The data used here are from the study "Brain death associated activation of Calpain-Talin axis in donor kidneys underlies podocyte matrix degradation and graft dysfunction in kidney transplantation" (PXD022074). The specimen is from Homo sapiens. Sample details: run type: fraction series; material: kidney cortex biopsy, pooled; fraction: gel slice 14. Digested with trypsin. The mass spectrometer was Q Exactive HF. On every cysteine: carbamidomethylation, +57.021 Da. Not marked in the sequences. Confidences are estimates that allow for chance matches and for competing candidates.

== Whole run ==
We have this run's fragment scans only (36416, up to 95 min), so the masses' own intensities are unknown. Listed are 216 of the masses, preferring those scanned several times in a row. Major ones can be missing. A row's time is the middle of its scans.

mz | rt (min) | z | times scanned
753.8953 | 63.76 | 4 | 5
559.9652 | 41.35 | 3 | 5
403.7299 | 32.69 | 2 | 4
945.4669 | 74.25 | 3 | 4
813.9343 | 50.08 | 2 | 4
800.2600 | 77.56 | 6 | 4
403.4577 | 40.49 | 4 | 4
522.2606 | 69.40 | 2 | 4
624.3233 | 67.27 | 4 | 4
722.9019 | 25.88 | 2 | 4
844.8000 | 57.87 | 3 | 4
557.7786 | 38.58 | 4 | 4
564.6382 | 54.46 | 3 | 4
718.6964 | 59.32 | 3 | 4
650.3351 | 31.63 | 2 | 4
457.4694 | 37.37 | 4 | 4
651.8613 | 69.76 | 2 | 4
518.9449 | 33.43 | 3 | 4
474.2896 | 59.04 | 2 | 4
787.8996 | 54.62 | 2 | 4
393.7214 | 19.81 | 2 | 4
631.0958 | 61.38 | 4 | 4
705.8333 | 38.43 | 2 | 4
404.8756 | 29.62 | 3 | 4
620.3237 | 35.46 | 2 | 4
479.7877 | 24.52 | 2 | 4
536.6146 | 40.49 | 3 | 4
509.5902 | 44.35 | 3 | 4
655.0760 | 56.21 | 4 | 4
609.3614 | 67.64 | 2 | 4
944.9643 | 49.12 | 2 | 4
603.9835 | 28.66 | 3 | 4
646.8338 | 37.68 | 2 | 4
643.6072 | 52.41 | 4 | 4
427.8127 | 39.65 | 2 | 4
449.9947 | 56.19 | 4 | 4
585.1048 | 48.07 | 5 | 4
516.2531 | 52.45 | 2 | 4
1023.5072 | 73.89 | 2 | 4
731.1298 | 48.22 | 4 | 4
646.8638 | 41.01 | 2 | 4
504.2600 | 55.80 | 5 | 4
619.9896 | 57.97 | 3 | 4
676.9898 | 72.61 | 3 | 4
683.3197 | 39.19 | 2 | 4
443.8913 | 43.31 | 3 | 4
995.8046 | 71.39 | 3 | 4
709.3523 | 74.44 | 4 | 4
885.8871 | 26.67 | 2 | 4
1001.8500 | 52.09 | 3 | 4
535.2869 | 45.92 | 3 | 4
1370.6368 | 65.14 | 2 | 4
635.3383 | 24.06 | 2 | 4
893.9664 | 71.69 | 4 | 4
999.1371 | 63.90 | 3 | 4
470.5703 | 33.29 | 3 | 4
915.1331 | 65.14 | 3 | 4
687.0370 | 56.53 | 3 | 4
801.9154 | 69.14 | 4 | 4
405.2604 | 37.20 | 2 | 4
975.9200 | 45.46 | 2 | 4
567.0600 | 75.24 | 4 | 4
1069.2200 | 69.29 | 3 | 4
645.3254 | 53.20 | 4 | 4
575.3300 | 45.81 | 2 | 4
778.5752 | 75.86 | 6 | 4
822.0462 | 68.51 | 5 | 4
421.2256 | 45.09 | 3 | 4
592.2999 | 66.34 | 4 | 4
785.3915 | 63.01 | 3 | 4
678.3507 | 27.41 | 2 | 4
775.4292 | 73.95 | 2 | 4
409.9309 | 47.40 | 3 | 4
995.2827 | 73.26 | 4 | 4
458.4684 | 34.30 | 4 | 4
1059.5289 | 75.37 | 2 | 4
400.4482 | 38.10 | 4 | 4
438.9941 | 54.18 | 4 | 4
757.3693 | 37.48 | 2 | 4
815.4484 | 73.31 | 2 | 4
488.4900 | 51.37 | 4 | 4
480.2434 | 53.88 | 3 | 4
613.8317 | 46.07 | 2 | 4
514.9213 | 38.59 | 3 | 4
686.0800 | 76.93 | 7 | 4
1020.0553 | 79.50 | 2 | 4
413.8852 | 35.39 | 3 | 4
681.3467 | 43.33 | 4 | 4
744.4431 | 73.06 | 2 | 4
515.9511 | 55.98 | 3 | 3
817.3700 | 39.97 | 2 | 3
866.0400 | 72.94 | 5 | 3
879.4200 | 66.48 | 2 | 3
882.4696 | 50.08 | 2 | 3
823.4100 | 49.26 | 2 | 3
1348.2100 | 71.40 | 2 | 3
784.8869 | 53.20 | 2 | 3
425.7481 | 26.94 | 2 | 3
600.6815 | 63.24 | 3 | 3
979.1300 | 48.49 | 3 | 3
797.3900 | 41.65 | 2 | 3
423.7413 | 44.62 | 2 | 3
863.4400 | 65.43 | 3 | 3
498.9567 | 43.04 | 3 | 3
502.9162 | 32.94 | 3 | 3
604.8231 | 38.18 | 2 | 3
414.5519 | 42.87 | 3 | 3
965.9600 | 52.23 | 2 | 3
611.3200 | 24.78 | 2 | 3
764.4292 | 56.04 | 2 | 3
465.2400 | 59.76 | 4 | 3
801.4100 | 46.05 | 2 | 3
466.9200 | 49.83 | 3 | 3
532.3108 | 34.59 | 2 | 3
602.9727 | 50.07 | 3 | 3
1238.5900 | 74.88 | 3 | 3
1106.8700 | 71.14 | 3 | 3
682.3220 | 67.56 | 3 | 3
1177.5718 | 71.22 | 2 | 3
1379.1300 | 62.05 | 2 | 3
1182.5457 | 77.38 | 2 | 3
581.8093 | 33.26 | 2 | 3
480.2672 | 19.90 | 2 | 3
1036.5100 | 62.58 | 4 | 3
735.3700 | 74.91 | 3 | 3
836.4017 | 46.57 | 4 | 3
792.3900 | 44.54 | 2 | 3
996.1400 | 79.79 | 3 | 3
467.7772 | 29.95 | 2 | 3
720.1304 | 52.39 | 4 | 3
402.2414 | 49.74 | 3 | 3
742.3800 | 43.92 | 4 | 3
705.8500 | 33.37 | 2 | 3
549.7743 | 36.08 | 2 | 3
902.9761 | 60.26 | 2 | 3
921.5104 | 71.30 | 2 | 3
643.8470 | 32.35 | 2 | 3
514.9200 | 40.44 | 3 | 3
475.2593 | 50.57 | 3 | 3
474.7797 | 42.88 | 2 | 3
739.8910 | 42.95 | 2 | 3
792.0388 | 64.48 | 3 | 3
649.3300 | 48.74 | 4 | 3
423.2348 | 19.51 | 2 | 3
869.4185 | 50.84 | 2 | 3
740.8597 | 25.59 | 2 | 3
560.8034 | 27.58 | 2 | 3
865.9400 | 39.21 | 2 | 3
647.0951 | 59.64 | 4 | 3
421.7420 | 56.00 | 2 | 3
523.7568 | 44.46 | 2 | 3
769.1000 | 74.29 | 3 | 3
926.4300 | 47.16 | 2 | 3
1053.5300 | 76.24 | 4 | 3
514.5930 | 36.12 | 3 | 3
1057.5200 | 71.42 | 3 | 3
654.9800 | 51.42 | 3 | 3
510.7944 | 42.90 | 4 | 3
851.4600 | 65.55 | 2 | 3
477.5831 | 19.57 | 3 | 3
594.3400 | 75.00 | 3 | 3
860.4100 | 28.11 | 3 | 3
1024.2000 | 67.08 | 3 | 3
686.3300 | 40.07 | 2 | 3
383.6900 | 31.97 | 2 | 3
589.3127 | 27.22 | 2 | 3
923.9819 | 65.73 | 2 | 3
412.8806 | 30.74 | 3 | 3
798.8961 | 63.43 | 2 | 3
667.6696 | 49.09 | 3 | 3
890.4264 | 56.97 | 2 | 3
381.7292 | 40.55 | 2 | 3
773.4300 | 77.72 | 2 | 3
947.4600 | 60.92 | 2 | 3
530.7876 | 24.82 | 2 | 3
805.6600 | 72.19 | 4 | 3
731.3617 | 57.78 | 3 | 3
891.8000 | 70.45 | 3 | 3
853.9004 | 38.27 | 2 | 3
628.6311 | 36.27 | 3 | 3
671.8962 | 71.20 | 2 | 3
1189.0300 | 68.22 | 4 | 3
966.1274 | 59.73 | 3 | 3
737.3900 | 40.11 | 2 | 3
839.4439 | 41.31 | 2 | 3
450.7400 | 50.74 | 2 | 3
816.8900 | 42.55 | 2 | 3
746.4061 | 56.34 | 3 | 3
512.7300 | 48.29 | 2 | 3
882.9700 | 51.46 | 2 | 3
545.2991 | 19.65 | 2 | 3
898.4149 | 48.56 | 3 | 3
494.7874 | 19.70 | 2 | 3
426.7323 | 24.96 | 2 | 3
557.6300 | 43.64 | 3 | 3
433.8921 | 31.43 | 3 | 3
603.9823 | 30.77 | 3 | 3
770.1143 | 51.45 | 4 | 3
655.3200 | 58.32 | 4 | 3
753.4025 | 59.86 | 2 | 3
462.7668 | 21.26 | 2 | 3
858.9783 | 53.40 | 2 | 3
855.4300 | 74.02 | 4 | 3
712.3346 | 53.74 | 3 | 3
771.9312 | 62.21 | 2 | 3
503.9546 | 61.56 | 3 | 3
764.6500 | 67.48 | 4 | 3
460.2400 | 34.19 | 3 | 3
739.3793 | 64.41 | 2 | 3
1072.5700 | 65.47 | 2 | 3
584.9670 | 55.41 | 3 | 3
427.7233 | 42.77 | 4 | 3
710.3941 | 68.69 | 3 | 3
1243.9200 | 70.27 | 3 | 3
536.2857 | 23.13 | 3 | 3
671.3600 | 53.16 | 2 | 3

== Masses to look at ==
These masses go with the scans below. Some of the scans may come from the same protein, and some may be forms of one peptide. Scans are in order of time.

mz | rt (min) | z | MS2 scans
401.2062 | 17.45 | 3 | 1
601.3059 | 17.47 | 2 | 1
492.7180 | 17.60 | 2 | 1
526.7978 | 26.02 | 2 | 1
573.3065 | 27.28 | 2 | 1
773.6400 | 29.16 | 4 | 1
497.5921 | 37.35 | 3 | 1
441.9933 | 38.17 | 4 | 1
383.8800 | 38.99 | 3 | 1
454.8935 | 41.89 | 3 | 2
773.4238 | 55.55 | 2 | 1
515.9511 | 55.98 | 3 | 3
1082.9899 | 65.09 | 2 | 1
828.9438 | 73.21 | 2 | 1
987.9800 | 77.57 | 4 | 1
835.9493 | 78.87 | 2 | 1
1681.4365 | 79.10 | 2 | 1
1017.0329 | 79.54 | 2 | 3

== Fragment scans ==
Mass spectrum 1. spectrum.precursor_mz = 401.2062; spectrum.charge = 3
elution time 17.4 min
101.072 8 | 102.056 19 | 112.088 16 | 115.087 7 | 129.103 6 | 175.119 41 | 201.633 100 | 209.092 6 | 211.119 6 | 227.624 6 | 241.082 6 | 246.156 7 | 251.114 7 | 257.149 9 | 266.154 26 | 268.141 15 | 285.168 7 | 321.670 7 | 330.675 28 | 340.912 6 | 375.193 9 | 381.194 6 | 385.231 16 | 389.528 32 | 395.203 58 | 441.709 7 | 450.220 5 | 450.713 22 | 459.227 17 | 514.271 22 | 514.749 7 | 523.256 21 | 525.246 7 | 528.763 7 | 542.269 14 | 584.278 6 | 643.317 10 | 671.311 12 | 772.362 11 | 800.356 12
Proposed peptides: {"QRQEEEARR": "99%"}
Source protein: 26S proteasome non-ATPase regulatory subunit 4 (PSMD4, P55036)
Assigned peaks: 101.072 = a(1); 102.056 = imm E; 112.088 = imm R-17; 175.119 = y(1); 201.633 = y(3)^2; 257.149 = y(4)-18^2; 266.154 = y(4)^2; 268.141 = b(2)-17; 285.168 = b(2); 321.670 = y(5)-18^2; 330.675 = y(5)^2; 385.231 = a(3); 450.220 = y(7)-18^2; 450.713 = y(7)-17^2; 459.227 = y(7)^2; 514.271 = y(4)-17; 525.246 = b(4)-17; 528.763 = y(8)-17^2; 542.269 = b(4); 643.317 = y(5)-17; 671.311 = b(5); 772.362 = y(6)-17; 800.356 = b(6)

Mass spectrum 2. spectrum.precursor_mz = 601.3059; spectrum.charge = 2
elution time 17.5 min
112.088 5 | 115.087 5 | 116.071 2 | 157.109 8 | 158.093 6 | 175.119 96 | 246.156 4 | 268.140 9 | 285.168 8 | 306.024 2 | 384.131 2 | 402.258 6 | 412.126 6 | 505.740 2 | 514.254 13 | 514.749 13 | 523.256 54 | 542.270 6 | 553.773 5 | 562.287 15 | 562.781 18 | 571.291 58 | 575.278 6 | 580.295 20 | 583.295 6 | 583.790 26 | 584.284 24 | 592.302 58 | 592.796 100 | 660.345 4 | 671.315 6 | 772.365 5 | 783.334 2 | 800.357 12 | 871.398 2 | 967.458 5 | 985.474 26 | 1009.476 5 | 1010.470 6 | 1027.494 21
Same neutral mass as scan 1, in a different charge state and at about the same time. Shared peaks include scan 1's b(2), b(4), b(5), b(6) and y(1).
Proposed peptides: {"QRQEEEARR": "99%"}
Source protein: 26S proteasome non-ATPase regulatory subunit 4 (PSMD4, P55036)
Assigned peaks: 112.088 = imm R-17; 157.109 = y(1)-18; 158.093 = y(1)-17; 175.119 = y(1); 268.140 = b(2)-17; 285.168 = b(2); 402.258 = y(3); 505.740 = b(8)-17^2; 514.254 = b(8)^2; 542.270 = b(4); 592.302 = p-18^2; 592.796 = p-17^2; 660.345 = y(5); 671.315 = b(5); 772.365 = y(6)-17; 783.334 = b(6)-17; 800.357 = b(6); 871.398 = b(7); 1009.476 = b(8)-18; 1010.470 = b(8)-17; 1027.494 = b(8)

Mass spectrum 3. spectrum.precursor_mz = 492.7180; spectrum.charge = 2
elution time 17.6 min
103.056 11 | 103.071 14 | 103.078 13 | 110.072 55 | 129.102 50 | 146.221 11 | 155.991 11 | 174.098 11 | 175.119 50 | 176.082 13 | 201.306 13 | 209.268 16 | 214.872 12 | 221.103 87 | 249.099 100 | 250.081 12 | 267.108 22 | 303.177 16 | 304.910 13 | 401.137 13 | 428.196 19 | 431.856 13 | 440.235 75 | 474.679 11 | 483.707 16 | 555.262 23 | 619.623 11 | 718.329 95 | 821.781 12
Proposed peptides: {"EHYDHQR": "99%"}
Source protein: 2-(3-amino-3-carboxypropyl)histidine synthase subunit 1 (DPH1, Q9BZG8)
Assigned peaks: 110.072 = imm H; 175.119 = y(1); 249.099 = b(2)-18; 267.108 = b(2); 303.177 = y(2); 428.196 = y(6)^2; 440.235 = y(3); 483.707 = p-18^2; 555.262 = y(4); 718.329 = y(5)

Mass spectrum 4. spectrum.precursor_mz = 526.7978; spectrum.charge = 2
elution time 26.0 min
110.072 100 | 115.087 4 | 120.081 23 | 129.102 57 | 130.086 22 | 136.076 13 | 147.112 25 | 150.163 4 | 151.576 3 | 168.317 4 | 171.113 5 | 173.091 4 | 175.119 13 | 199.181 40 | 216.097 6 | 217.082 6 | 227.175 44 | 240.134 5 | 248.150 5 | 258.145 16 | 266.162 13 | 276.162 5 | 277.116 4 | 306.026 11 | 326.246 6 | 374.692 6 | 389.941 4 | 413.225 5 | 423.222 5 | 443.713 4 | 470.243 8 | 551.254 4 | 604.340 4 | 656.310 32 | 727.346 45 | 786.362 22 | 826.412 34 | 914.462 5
Proposed peptides: {"LLVAGEGHTR": "99%"}
Source protein: Alanine aminotransferase 1 (GPT, P24298)
Assigned peaks: 110.072 = imm H; 171.113 = VA internal; 175.119 = y(1); 199.181 = a(2); 227.175 = b(2); 276.162 = y(2); 326.246 = b(3); 413.225 = y(3); 470.243 = y(4); 656.310 = y(6); 727.346 = y(7); 826.412 = y(8)

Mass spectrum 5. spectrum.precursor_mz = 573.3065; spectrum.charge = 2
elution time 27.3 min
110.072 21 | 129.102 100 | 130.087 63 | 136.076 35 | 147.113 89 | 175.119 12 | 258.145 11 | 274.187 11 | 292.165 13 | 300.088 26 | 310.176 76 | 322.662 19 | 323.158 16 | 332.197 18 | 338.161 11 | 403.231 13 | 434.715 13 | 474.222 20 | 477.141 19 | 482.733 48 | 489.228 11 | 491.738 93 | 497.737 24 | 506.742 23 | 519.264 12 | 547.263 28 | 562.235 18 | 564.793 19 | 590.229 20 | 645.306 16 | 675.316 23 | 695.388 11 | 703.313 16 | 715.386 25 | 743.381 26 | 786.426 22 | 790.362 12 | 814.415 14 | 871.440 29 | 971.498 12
Proposed peptides: {"GRDAFPVAGQK": "99%"}
Source protein: UV excision repair protein RAD23 homolog A (RAD23A, P54725)
Assigned peaks: 129.102 = y(1)-18; 130.087 = y(1)-17; 147.113 = y(1); 258.145 = y(2)-17; 322.662 = b(6)^2; 332.197 = y(3); 403.231 = y(4); 491.738 = b(10)-17^2; 519.264 = a(5); 547.263 = b(5); 564.793 = p-17^2; 715.386 = a(7); 743.381 = b(7); 786.426 = a(8); 814.415 = b(8); 871.440 = b(9)

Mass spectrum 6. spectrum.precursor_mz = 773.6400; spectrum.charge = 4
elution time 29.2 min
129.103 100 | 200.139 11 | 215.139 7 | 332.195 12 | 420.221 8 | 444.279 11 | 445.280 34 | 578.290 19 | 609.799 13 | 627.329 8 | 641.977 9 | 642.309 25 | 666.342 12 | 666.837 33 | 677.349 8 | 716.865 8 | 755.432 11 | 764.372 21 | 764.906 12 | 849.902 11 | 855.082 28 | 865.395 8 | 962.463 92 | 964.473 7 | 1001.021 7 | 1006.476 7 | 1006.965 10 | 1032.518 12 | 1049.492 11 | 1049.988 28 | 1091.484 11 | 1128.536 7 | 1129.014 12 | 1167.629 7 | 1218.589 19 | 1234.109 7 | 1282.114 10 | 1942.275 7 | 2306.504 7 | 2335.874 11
Proposed peptides: {"AKAEKPPLSASSPQQRPPEPETGESAGTSR isolated at M+1": "70%", "AKAEKPPLSASSPQ[Deamidated]QRPPEPETGESAGTSR": "15%"}
The 1 Da shift has two readings: isotope or deamidation.
Source protein: TSC22 domain family protein 4 (TSC22D4, Q9Y3Q8)
Assigned peaks (best match): 200.139 = b(2); 420.221 = y(4); 578.290 = y(6); 641.977 = y(18)^3; 642.309 = y(18)^3 iso1; 849.902 = y(16)^2; 855.082 = y(25)^3; 865.395 = y(9); 962.463 = y(18)^2; 964.473 = y(28)^3; 1049.492 = y(20)^2; 1049.988 = y(20)^2 iso1; 1091.484 = y(11); 1128.536 = y(22)^2; 1167.629 = b(12); 1282.114 = y(25)^2

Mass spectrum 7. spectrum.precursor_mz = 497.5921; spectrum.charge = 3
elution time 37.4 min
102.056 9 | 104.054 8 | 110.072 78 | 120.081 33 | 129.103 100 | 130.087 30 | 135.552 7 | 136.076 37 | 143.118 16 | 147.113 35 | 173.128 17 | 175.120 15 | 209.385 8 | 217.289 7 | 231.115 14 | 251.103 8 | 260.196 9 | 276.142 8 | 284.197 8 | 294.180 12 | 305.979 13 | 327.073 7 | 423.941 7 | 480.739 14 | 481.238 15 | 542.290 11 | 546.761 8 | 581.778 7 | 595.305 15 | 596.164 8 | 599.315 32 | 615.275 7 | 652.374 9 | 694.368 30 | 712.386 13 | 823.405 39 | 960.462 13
Proposed peptides: {"KTVAMHEVFLCR": "99%"}
Source protein: Sorting nexin-6 (SNX6, Q9UNH7)
Assigned peaks: 102.056 = imm E; 104.054 = imm M; 110.072 = imm H; 120.081 = imm F; 175.120 = y(1); 480.739 = y(7)^2; 481.238 = y(7)^2 iso1; 581.778 = y(9)^2; 595.305 = y(4); 694.368 = y(5); 823.405 = y(6); 960.462 = y(7)

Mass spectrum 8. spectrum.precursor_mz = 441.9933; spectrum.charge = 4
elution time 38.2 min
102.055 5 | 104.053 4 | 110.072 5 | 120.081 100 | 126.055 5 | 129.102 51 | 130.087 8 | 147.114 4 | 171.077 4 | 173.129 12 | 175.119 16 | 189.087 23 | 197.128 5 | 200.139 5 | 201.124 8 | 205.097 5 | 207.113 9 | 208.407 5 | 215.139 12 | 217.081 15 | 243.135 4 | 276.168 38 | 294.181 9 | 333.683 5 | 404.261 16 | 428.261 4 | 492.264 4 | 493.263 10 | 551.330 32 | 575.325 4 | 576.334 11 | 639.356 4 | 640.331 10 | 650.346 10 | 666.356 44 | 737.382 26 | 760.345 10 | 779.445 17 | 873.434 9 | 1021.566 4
Proposed peptides: {"ISESAKQELIDFKTR": "99%"}
Source protein: Sorting nexin-6 (SNX6, Q9UNH7)
Assigned peaks: 102.055 = imm E; 120.081 = imm F; 173.129 = a(2); 175.119 = y(1); 189.087 = SE-28 internal; 200.139 = AK internal; 201.124 = b(2); 215.139 = EL-28 internal; 217.081 = SE internal; 243.135 = EL internal; 276.168 = y(2); 333.683 = y(5)^2; 404.261 = y(3); 551.330 = y(4); 575.325 = y(9)^2; 639.356 = y(10)^2; 666.356 = y(5); 779.445 = y(6); 873.434 = b(8); 1021.566 = y(8)

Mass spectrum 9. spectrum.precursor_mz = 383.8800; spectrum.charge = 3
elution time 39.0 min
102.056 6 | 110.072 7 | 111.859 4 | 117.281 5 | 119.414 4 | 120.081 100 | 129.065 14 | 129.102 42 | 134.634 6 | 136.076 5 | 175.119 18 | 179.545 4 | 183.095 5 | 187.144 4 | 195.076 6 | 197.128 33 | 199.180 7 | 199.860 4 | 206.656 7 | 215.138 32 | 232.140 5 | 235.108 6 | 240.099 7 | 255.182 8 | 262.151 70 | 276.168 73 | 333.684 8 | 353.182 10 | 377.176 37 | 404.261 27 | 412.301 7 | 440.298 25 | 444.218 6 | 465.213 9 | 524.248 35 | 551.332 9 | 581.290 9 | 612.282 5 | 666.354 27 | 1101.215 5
Relative to scan 8, the neutral mass is about 615.33 Da lighter. The peaks in common include scan 8's y(1), y(2), y(3), y(4), y(5) and y(5)^2.
Proposed peptides: {"QELIDFKTR": "99%"}
Source protein: Sorting nexin-6 (SNX6, Q9UNH7)
Assigned peaks: 102.056 = imm E; 120.081 = imm F; 175.119 = y(1); 240.099 = b(2)-18; 276.168 = y(2); 333.684 = y(5)^2; 353.182 = b(3)-18; 404.261 = y(3); 551.332 = y(4); 581.290 = b(5)-18; 666.354 = y(5)

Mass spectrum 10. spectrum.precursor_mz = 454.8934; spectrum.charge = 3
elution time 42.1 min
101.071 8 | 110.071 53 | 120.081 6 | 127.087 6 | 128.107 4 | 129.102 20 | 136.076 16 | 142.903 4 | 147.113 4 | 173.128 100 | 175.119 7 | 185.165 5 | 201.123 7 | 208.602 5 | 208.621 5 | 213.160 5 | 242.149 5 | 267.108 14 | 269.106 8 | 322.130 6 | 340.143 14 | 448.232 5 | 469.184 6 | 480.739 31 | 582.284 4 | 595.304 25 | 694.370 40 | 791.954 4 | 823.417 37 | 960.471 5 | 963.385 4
Relative to scan 7, this peptide measures about 128.10 Da lighter. Recurring here: scan 7's y(1), y(4), y(5), y(6), y(7) and y(7)^2.
Proposed peptides: {"TVAMHEVFLCR": "99%"}
Source protein: Sorting nexin-6 (SNX6, Q9UNH7)
Assigned peaks: 110.071 = imm H; 120.081 = imm F; 173.128 = a(2); 175.119 = y(1); 201.123 = b(2); 267.108 = HE internal; 269.106 = MH internal; 340.143 = AMH internal; 448.232 = y(3); 469.184 = AMHE internal; 480.739 = y(7)^2; 595.304 = y(4); 694.370 = y(5); 823.417 = y(6); 960.471 = y(7)

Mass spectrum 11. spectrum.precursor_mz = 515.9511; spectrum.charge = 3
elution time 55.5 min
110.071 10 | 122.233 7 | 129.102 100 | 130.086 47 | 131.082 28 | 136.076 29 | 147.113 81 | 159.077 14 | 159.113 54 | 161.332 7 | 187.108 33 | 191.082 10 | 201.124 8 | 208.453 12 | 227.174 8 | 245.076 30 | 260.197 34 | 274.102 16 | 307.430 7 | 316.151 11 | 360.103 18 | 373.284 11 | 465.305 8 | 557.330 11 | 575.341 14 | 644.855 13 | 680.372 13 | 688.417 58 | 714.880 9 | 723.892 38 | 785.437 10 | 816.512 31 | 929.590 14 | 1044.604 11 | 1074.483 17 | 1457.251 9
Proposed peptides: {"VSADEDLKLSDLLK": "99%"}
Source protein: Sorting nexin-6 (SNX6, Q9UNH7)
Assigned peaks: 129.102 = y(1)-18; 130.086 = y(1)-17; 131.082 = SA-28 internal; 147.113 = y(1); 159.077 = SA internal; 159.113 = a(2); 187.108 = b(2); 201.124 = LS internal; 227.174 = LL internal; 245.076 = DE internal; 260.197 = y(2); 274.102 = SAD internal; 316.151 = LSD internal; 360.103 = DED internal; 373.284 = y(3); 465.305 = y(8)^2; 557.330 = y(5)-18; 575.341 = y(5); 644.855 = y(11)^2; 680.372 = y(12)^2; 688.417 = y(6); 714.880 = y(13)-18^2; 723.892 = y(13)^2; 816.512 = y(7); 929.590 = y(8)

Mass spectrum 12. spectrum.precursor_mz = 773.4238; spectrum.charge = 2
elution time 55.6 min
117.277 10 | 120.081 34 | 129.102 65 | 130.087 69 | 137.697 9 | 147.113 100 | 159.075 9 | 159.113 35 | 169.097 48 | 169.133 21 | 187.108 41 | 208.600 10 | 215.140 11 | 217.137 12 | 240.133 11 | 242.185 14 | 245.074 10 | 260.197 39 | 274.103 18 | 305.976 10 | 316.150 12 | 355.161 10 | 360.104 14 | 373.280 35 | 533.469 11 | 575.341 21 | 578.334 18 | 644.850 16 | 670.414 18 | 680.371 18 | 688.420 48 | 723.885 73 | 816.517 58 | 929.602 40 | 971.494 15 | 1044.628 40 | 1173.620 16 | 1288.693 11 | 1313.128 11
Same neutral mass as scan 11, in a different charge state and at about the same time. The peaks in common include that scan's y(3), y(5), y(6), y(7), y(8), y(11)^2, y(12)^2 and y(13)^2.
Proposed peptides: {"VSADEDLKLSDLLK": "99%"}
Source protein: Sorting nexin-6 (SNX6, Q9UNH7)
Assigned peaks: 129.102 = y(1)-18; 130.087 = y(1)-17; 147.113 = y(1); 159.075 = SA internal; 159.113 = a(2); 169.097 = b(2)-18; 187.108 = b(2); 240.133 = b(3)-18; 242.185 = y(2)-18; 245.074 = DE internal; 260.197 = y(2); 274.103 = SAD internal; 316.150 = LSD internal; 355.161 = b(4)-18; 360.104 = DED internal; 373.280 = y(3); 575.341 = y(5); 578.334 = y(10)-18^2; 644.850 = y(11)^2; 670.414 = y(6)-18; 680.371 = y(12)^2; 688.420 = y(6); 723.885 = y(13)^2; 816.517 = y(7); 929.602 = y(8); 971.494 = b(9); 1044.628 = y(9); 1288.693 = y(11)

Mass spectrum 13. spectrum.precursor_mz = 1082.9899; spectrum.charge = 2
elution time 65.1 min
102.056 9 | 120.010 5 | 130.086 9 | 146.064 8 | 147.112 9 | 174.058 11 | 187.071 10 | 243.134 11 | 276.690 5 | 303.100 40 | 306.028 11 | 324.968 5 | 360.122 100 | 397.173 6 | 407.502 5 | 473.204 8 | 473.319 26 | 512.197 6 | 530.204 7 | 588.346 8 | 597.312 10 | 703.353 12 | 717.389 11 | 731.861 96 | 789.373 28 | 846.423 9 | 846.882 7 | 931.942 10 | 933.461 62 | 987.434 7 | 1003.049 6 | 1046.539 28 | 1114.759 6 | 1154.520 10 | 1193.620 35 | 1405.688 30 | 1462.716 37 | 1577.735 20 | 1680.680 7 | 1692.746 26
Proposed peptides: {"[Acetyl]-MEGLDDGPDFLSEEDRGLK": "99%"}
Source protein: Sorting nexin-6 (SNX6, Q9UNH7)
Assigned peaks: 102.056 = imm E; 130.086 = y(1)-17; 146.064 = a(1); 147.112 = y(1); 174.058 = b(1); 187.071 = EG internal; 303.100 = b(2); 360.122 = b(3); 473.204 = b(4); 473.319 = y(4); 588.346 = y(5); 597.312 = y(10)^2; 703.353 = y(12)^2; 717.389 = y(6); 731.861 = y(13)^2; 789.373 = y(14)^2; 846.423 = y(7); 846.882 = y(15)^2; 931.942 = y(17)^2; 933.461 = y(8); 1046.539 = y(9); 1193.620 = y(10); 1405.688 = y(12); 1462.716 = y(13); 1577.735 = y(14)

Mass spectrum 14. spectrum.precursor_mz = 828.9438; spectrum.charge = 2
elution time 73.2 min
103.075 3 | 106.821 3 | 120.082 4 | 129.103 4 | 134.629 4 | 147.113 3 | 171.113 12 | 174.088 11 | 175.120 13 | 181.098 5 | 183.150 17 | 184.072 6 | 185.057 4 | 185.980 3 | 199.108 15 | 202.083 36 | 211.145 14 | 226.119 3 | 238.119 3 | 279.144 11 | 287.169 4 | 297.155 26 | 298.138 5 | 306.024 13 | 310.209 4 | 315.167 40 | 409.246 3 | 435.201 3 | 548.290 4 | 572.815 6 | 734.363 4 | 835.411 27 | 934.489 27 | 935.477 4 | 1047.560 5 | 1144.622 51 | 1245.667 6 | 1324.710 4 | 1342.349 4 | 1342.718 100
Proposed peptides: {"NSLPTPIVTWLMER": "99%"}
Source protein: Flavin-containing monooxygenase 1 (FMO1, Q01740)
Assigned peaks: 171.113 = PT-28 internal; 174.088 = a(2); 175.120 = y(1); 181.098 = PT-18 internal; 183.150 = LP-28 internal; 184.072 = b(2)-18; 185.057 = b(2)-17; 199.108 = PT internal; 202.083 = b(2); 211.145 = LP internal; 287.169 = a(3); 297.155 = b(3)-18; 298.138 = b(3)-17; 315.167 = b(3); 409.246 = LPTP internal; 435.201 = y(3); 548.290 = y(4); 572.815 = y(9)^2; 734.363 = y(5); 835.411 = y(6); 934.489 = y(7); 1047.560 = y(8); 1144.622 = y(9); 1245.667 = y(10); 1324.710 = y(11)-18; 1342.718 = y(11)

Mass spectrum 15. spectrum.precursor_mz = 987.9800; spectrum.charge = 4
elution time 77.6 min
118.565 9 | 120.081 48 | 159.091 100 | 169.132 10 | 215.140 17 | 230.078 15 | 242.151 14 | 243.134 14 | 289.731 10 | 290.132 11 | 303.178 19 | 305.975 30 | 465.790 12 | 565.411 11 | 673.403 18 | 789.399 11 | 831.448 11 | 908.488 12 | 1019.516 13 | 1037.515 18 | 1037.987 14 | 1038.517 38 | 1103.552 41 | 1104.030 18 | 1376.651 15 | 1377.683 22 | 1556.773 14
Proposed peptides: {"IENISHLTELQEFWMNDNLLESWSDLDELKGAR isolated at M+3": "25%", "IENISHLTELQEFWMNDN[Deamidated]LLESWSDLDELKGAR isolated at M+2": "15%", "IENISHLTELQEFWMN[Deamidated]DNLLESWSDLDELKGAR isolated at M+2": "15%"}
The 1 Da shift has two readings: isotope or deamidation.
Source protein: Protein phosphatase 1 regulatory subunit 7 (PPP1R7, Q15435), if the peptide is right
Assigned peaks (best match): 120.081 = imm F; 159.091 = imm W; 215.140 = a(2); 230.078 = ND internal; 242.151 = LQ internal; 243.134 = b(2); 303.178 = y(3); 673.403 = y(6); 908.488 = b(8); 1019.516 = b(9)-18; 1037.515 = b(9); 1037.987 = y(18)^2; 1038.517 = b(9) iso1; 1103.552 = y(10)

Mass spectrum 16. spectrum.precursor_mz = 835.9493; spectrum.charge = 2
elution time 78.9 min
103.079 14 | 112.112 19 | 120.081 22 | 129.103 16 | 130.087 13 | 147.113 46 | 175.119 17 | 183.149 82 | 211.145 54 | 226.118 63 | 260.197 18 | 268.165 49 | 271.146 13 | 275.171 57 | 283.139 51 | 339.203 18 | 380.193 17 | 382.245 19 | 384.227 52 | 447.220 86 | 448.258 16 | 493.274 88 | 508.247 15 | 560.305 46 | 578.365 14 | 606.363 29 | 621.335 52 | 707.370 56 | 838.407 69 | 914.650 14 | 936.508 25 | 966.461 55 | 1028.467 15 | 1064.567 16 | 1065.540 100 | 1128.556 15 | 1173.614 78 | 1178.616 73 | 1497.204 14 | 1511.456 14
Proposed peptides: {"[Delta:H(2)C(2)]-LAGPQLVQMFIGDGAK": "90%"}
Source protein: 26S proteasome regulatory subunit 6A (PSMC3, P17980)
Assigned peaks: 112.112 = a(1); 120.081 = imm F; 129.103 = y(1)-18; 130.087 = y(1)-17; 147.113 = y(1); 183.149 = a(2); 211.145 = b(2); 226.118 = PQ internal; 268.165 = b(3); 275.171 = y(3); 283.139 = GPQ internal; 339.203 = PQL internal; 447.220 = y(5); 493.274 = b(5); 560.305 = y(6); 578.365 = a(6); 606.363 = b(6); 707.370 = y(7); 838.407 = y(8); 966.461 = y(9); 1065.540 = y(10); 1178.616 = y(11)

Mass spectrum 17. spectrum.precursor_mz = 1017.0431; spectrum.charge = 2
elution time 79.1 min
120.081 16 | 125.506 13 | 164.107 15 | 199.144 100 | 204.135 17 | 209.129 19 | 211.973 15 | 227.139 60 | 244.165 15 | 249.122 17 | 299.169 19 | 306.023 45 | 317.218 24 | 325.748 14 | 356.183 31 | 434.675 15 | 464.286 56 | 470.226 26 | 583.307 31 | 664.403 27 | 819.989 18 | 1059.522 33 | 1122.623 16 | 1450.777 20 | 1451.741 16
Proposed peptides: {"[Acetyl]-AIENIDTLTNLESLFLGK": "40%"}
Source protein: Protein phosphatase 1 regulatory subunit 7 (PPP1R7, Q15435), if the peptide is right
Assigned peaks: 120.081 = imm F; 199.144 = a(2); 204.135 = y(2); 209.129 = b(2)-18; 227.139 = b(2); 317.218 = y(3); 356.183 = b(3); 464.286 = y(4); 470.226 = b(4); 583.307 = b(5); 664.403 = y(6); 1450.777 = y(13)

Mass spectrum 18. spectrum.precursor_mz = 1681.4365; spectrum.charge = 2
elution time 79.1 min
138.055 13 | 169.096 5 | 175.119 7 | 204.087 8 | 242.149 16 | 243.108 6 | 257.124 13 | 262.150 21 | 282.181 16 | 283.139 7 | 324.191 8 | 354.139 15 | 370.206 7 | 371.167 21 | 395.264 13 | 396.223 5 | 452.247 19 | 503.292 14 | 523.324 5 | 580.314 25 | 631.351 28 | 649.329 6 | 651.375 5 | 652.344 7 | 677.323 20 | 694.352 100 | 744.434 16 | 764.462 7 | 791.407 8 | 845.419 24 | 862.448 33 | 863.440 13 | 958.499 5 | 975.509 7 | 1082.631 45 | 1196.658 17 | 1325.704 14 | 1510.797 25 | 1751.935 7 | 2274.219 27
Proposed peptides: {"[Gln->pyro-Glu]-QVIQQNPALLPALLQQLGQENPQLLQQISR": "99%"}
Source protein: UV excision repair protein RAD23 homolog A (RAD23A, P54725)
Assigned peaks: 169.096 = PA internal; 175.119 = y(1); 242.149 = IQ internal; 243.108 = QN internal; 257.124 = QQ internal; 262.150 = y(2); 282.181 = PAL internal; 283.139 = NPA internal; 324.191 = b(3); 370.206 = IQQ internal; 371.167 = QQN internal; 395.264 = PALL internal; 396.223 = NPAL internal; 452.247 = b(4); 503.292 = y(4); 523.324 = PALLQ internal; 580.314 = b(5); 631.351 = y(5); 677.323 = b(6)-17; 694.352 = b(6); 744.434 = y(6); 791.407 = b(7); 845.419 = b(8)-17; 862.448 = b(8); 958.499 = b(9)-17; 975.509 = b(9); 1082.631 = y(9); 1196.658 = y(10); 1325.704 = y(11); 1510.797 = y(13); 1751.935 = y(15); 2274.219 = y(20)

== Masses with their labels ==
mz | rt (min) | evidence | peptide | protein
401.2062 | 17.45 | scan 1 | QRQEEEARR | PSMD4
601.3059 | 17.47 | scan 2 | QRQEEEARR | PSMD4
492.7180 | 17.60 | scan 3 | EHYDHQR | DPH1
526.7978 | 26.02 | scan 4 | LLVAGEGHTR | GPT
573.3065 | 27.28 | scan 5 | GRDAFPVAGQK | RAD23A
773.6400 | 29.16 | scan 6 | AKAEKPPLSASSPQQRPPEPETGESAGTSR isolated at M+1 (uncertain) | TSC22D4
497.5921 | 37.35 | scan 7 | KTVAMHEVFLCR | SNX6
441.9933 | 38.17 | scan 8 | ISESAKQELIDFKTR | SNX6
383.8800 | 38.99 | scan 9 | QELIDFKTR | SNX6
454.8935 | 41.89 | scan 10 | TVAMHEVFLCR | SNX6
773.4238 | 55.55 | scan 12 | VSADEDLKLSDLLK | SNX6
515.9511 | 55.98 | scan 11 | VSADEDLKLSDLLK | SNX6
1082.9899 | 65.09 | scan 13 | [Acetyl]-MEGLDDGPDFLSEEDRGLK | SNX6
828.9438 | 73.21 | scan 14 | NSLPTPIVTWLMER | FMO1
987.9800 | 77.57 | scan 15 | IENISHLTELQEFWMNDNLLESWSDLDELKGAR isolated at M+3 (only a guess) | PPP1R7, if the peptide is right
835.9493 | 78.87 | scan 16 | [Delta:H(2)C(2)]-LAGPQLVQMFIGDGAK | PSMC3
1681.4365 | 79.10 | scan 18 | [Gln->pyro-Glu]-QVIQQNPALLPALLQQLGQENPQLLQQISR | RAD23A
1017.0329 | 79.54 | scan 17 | [Acetyl]-AIENIDTLTNLESLFLGK (only a guess) | PPP1R7, if the peptide is right

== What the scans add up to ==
- Scans 5 and 18: 2 peptides of UV excision repair protein RAD23 homolog A (RAD23A, P54725). These scans cover residues 37-47 and 246-275 of its 363 residues.
- Scans 7, 8, 9, 10, 11, 12 and 13: 6 peptides of Sorting nexin-6 (SNX6, Q9UNH7). These scans cover residues 2-20, 139-150, 284-297 and 354-368 of its 406 residues.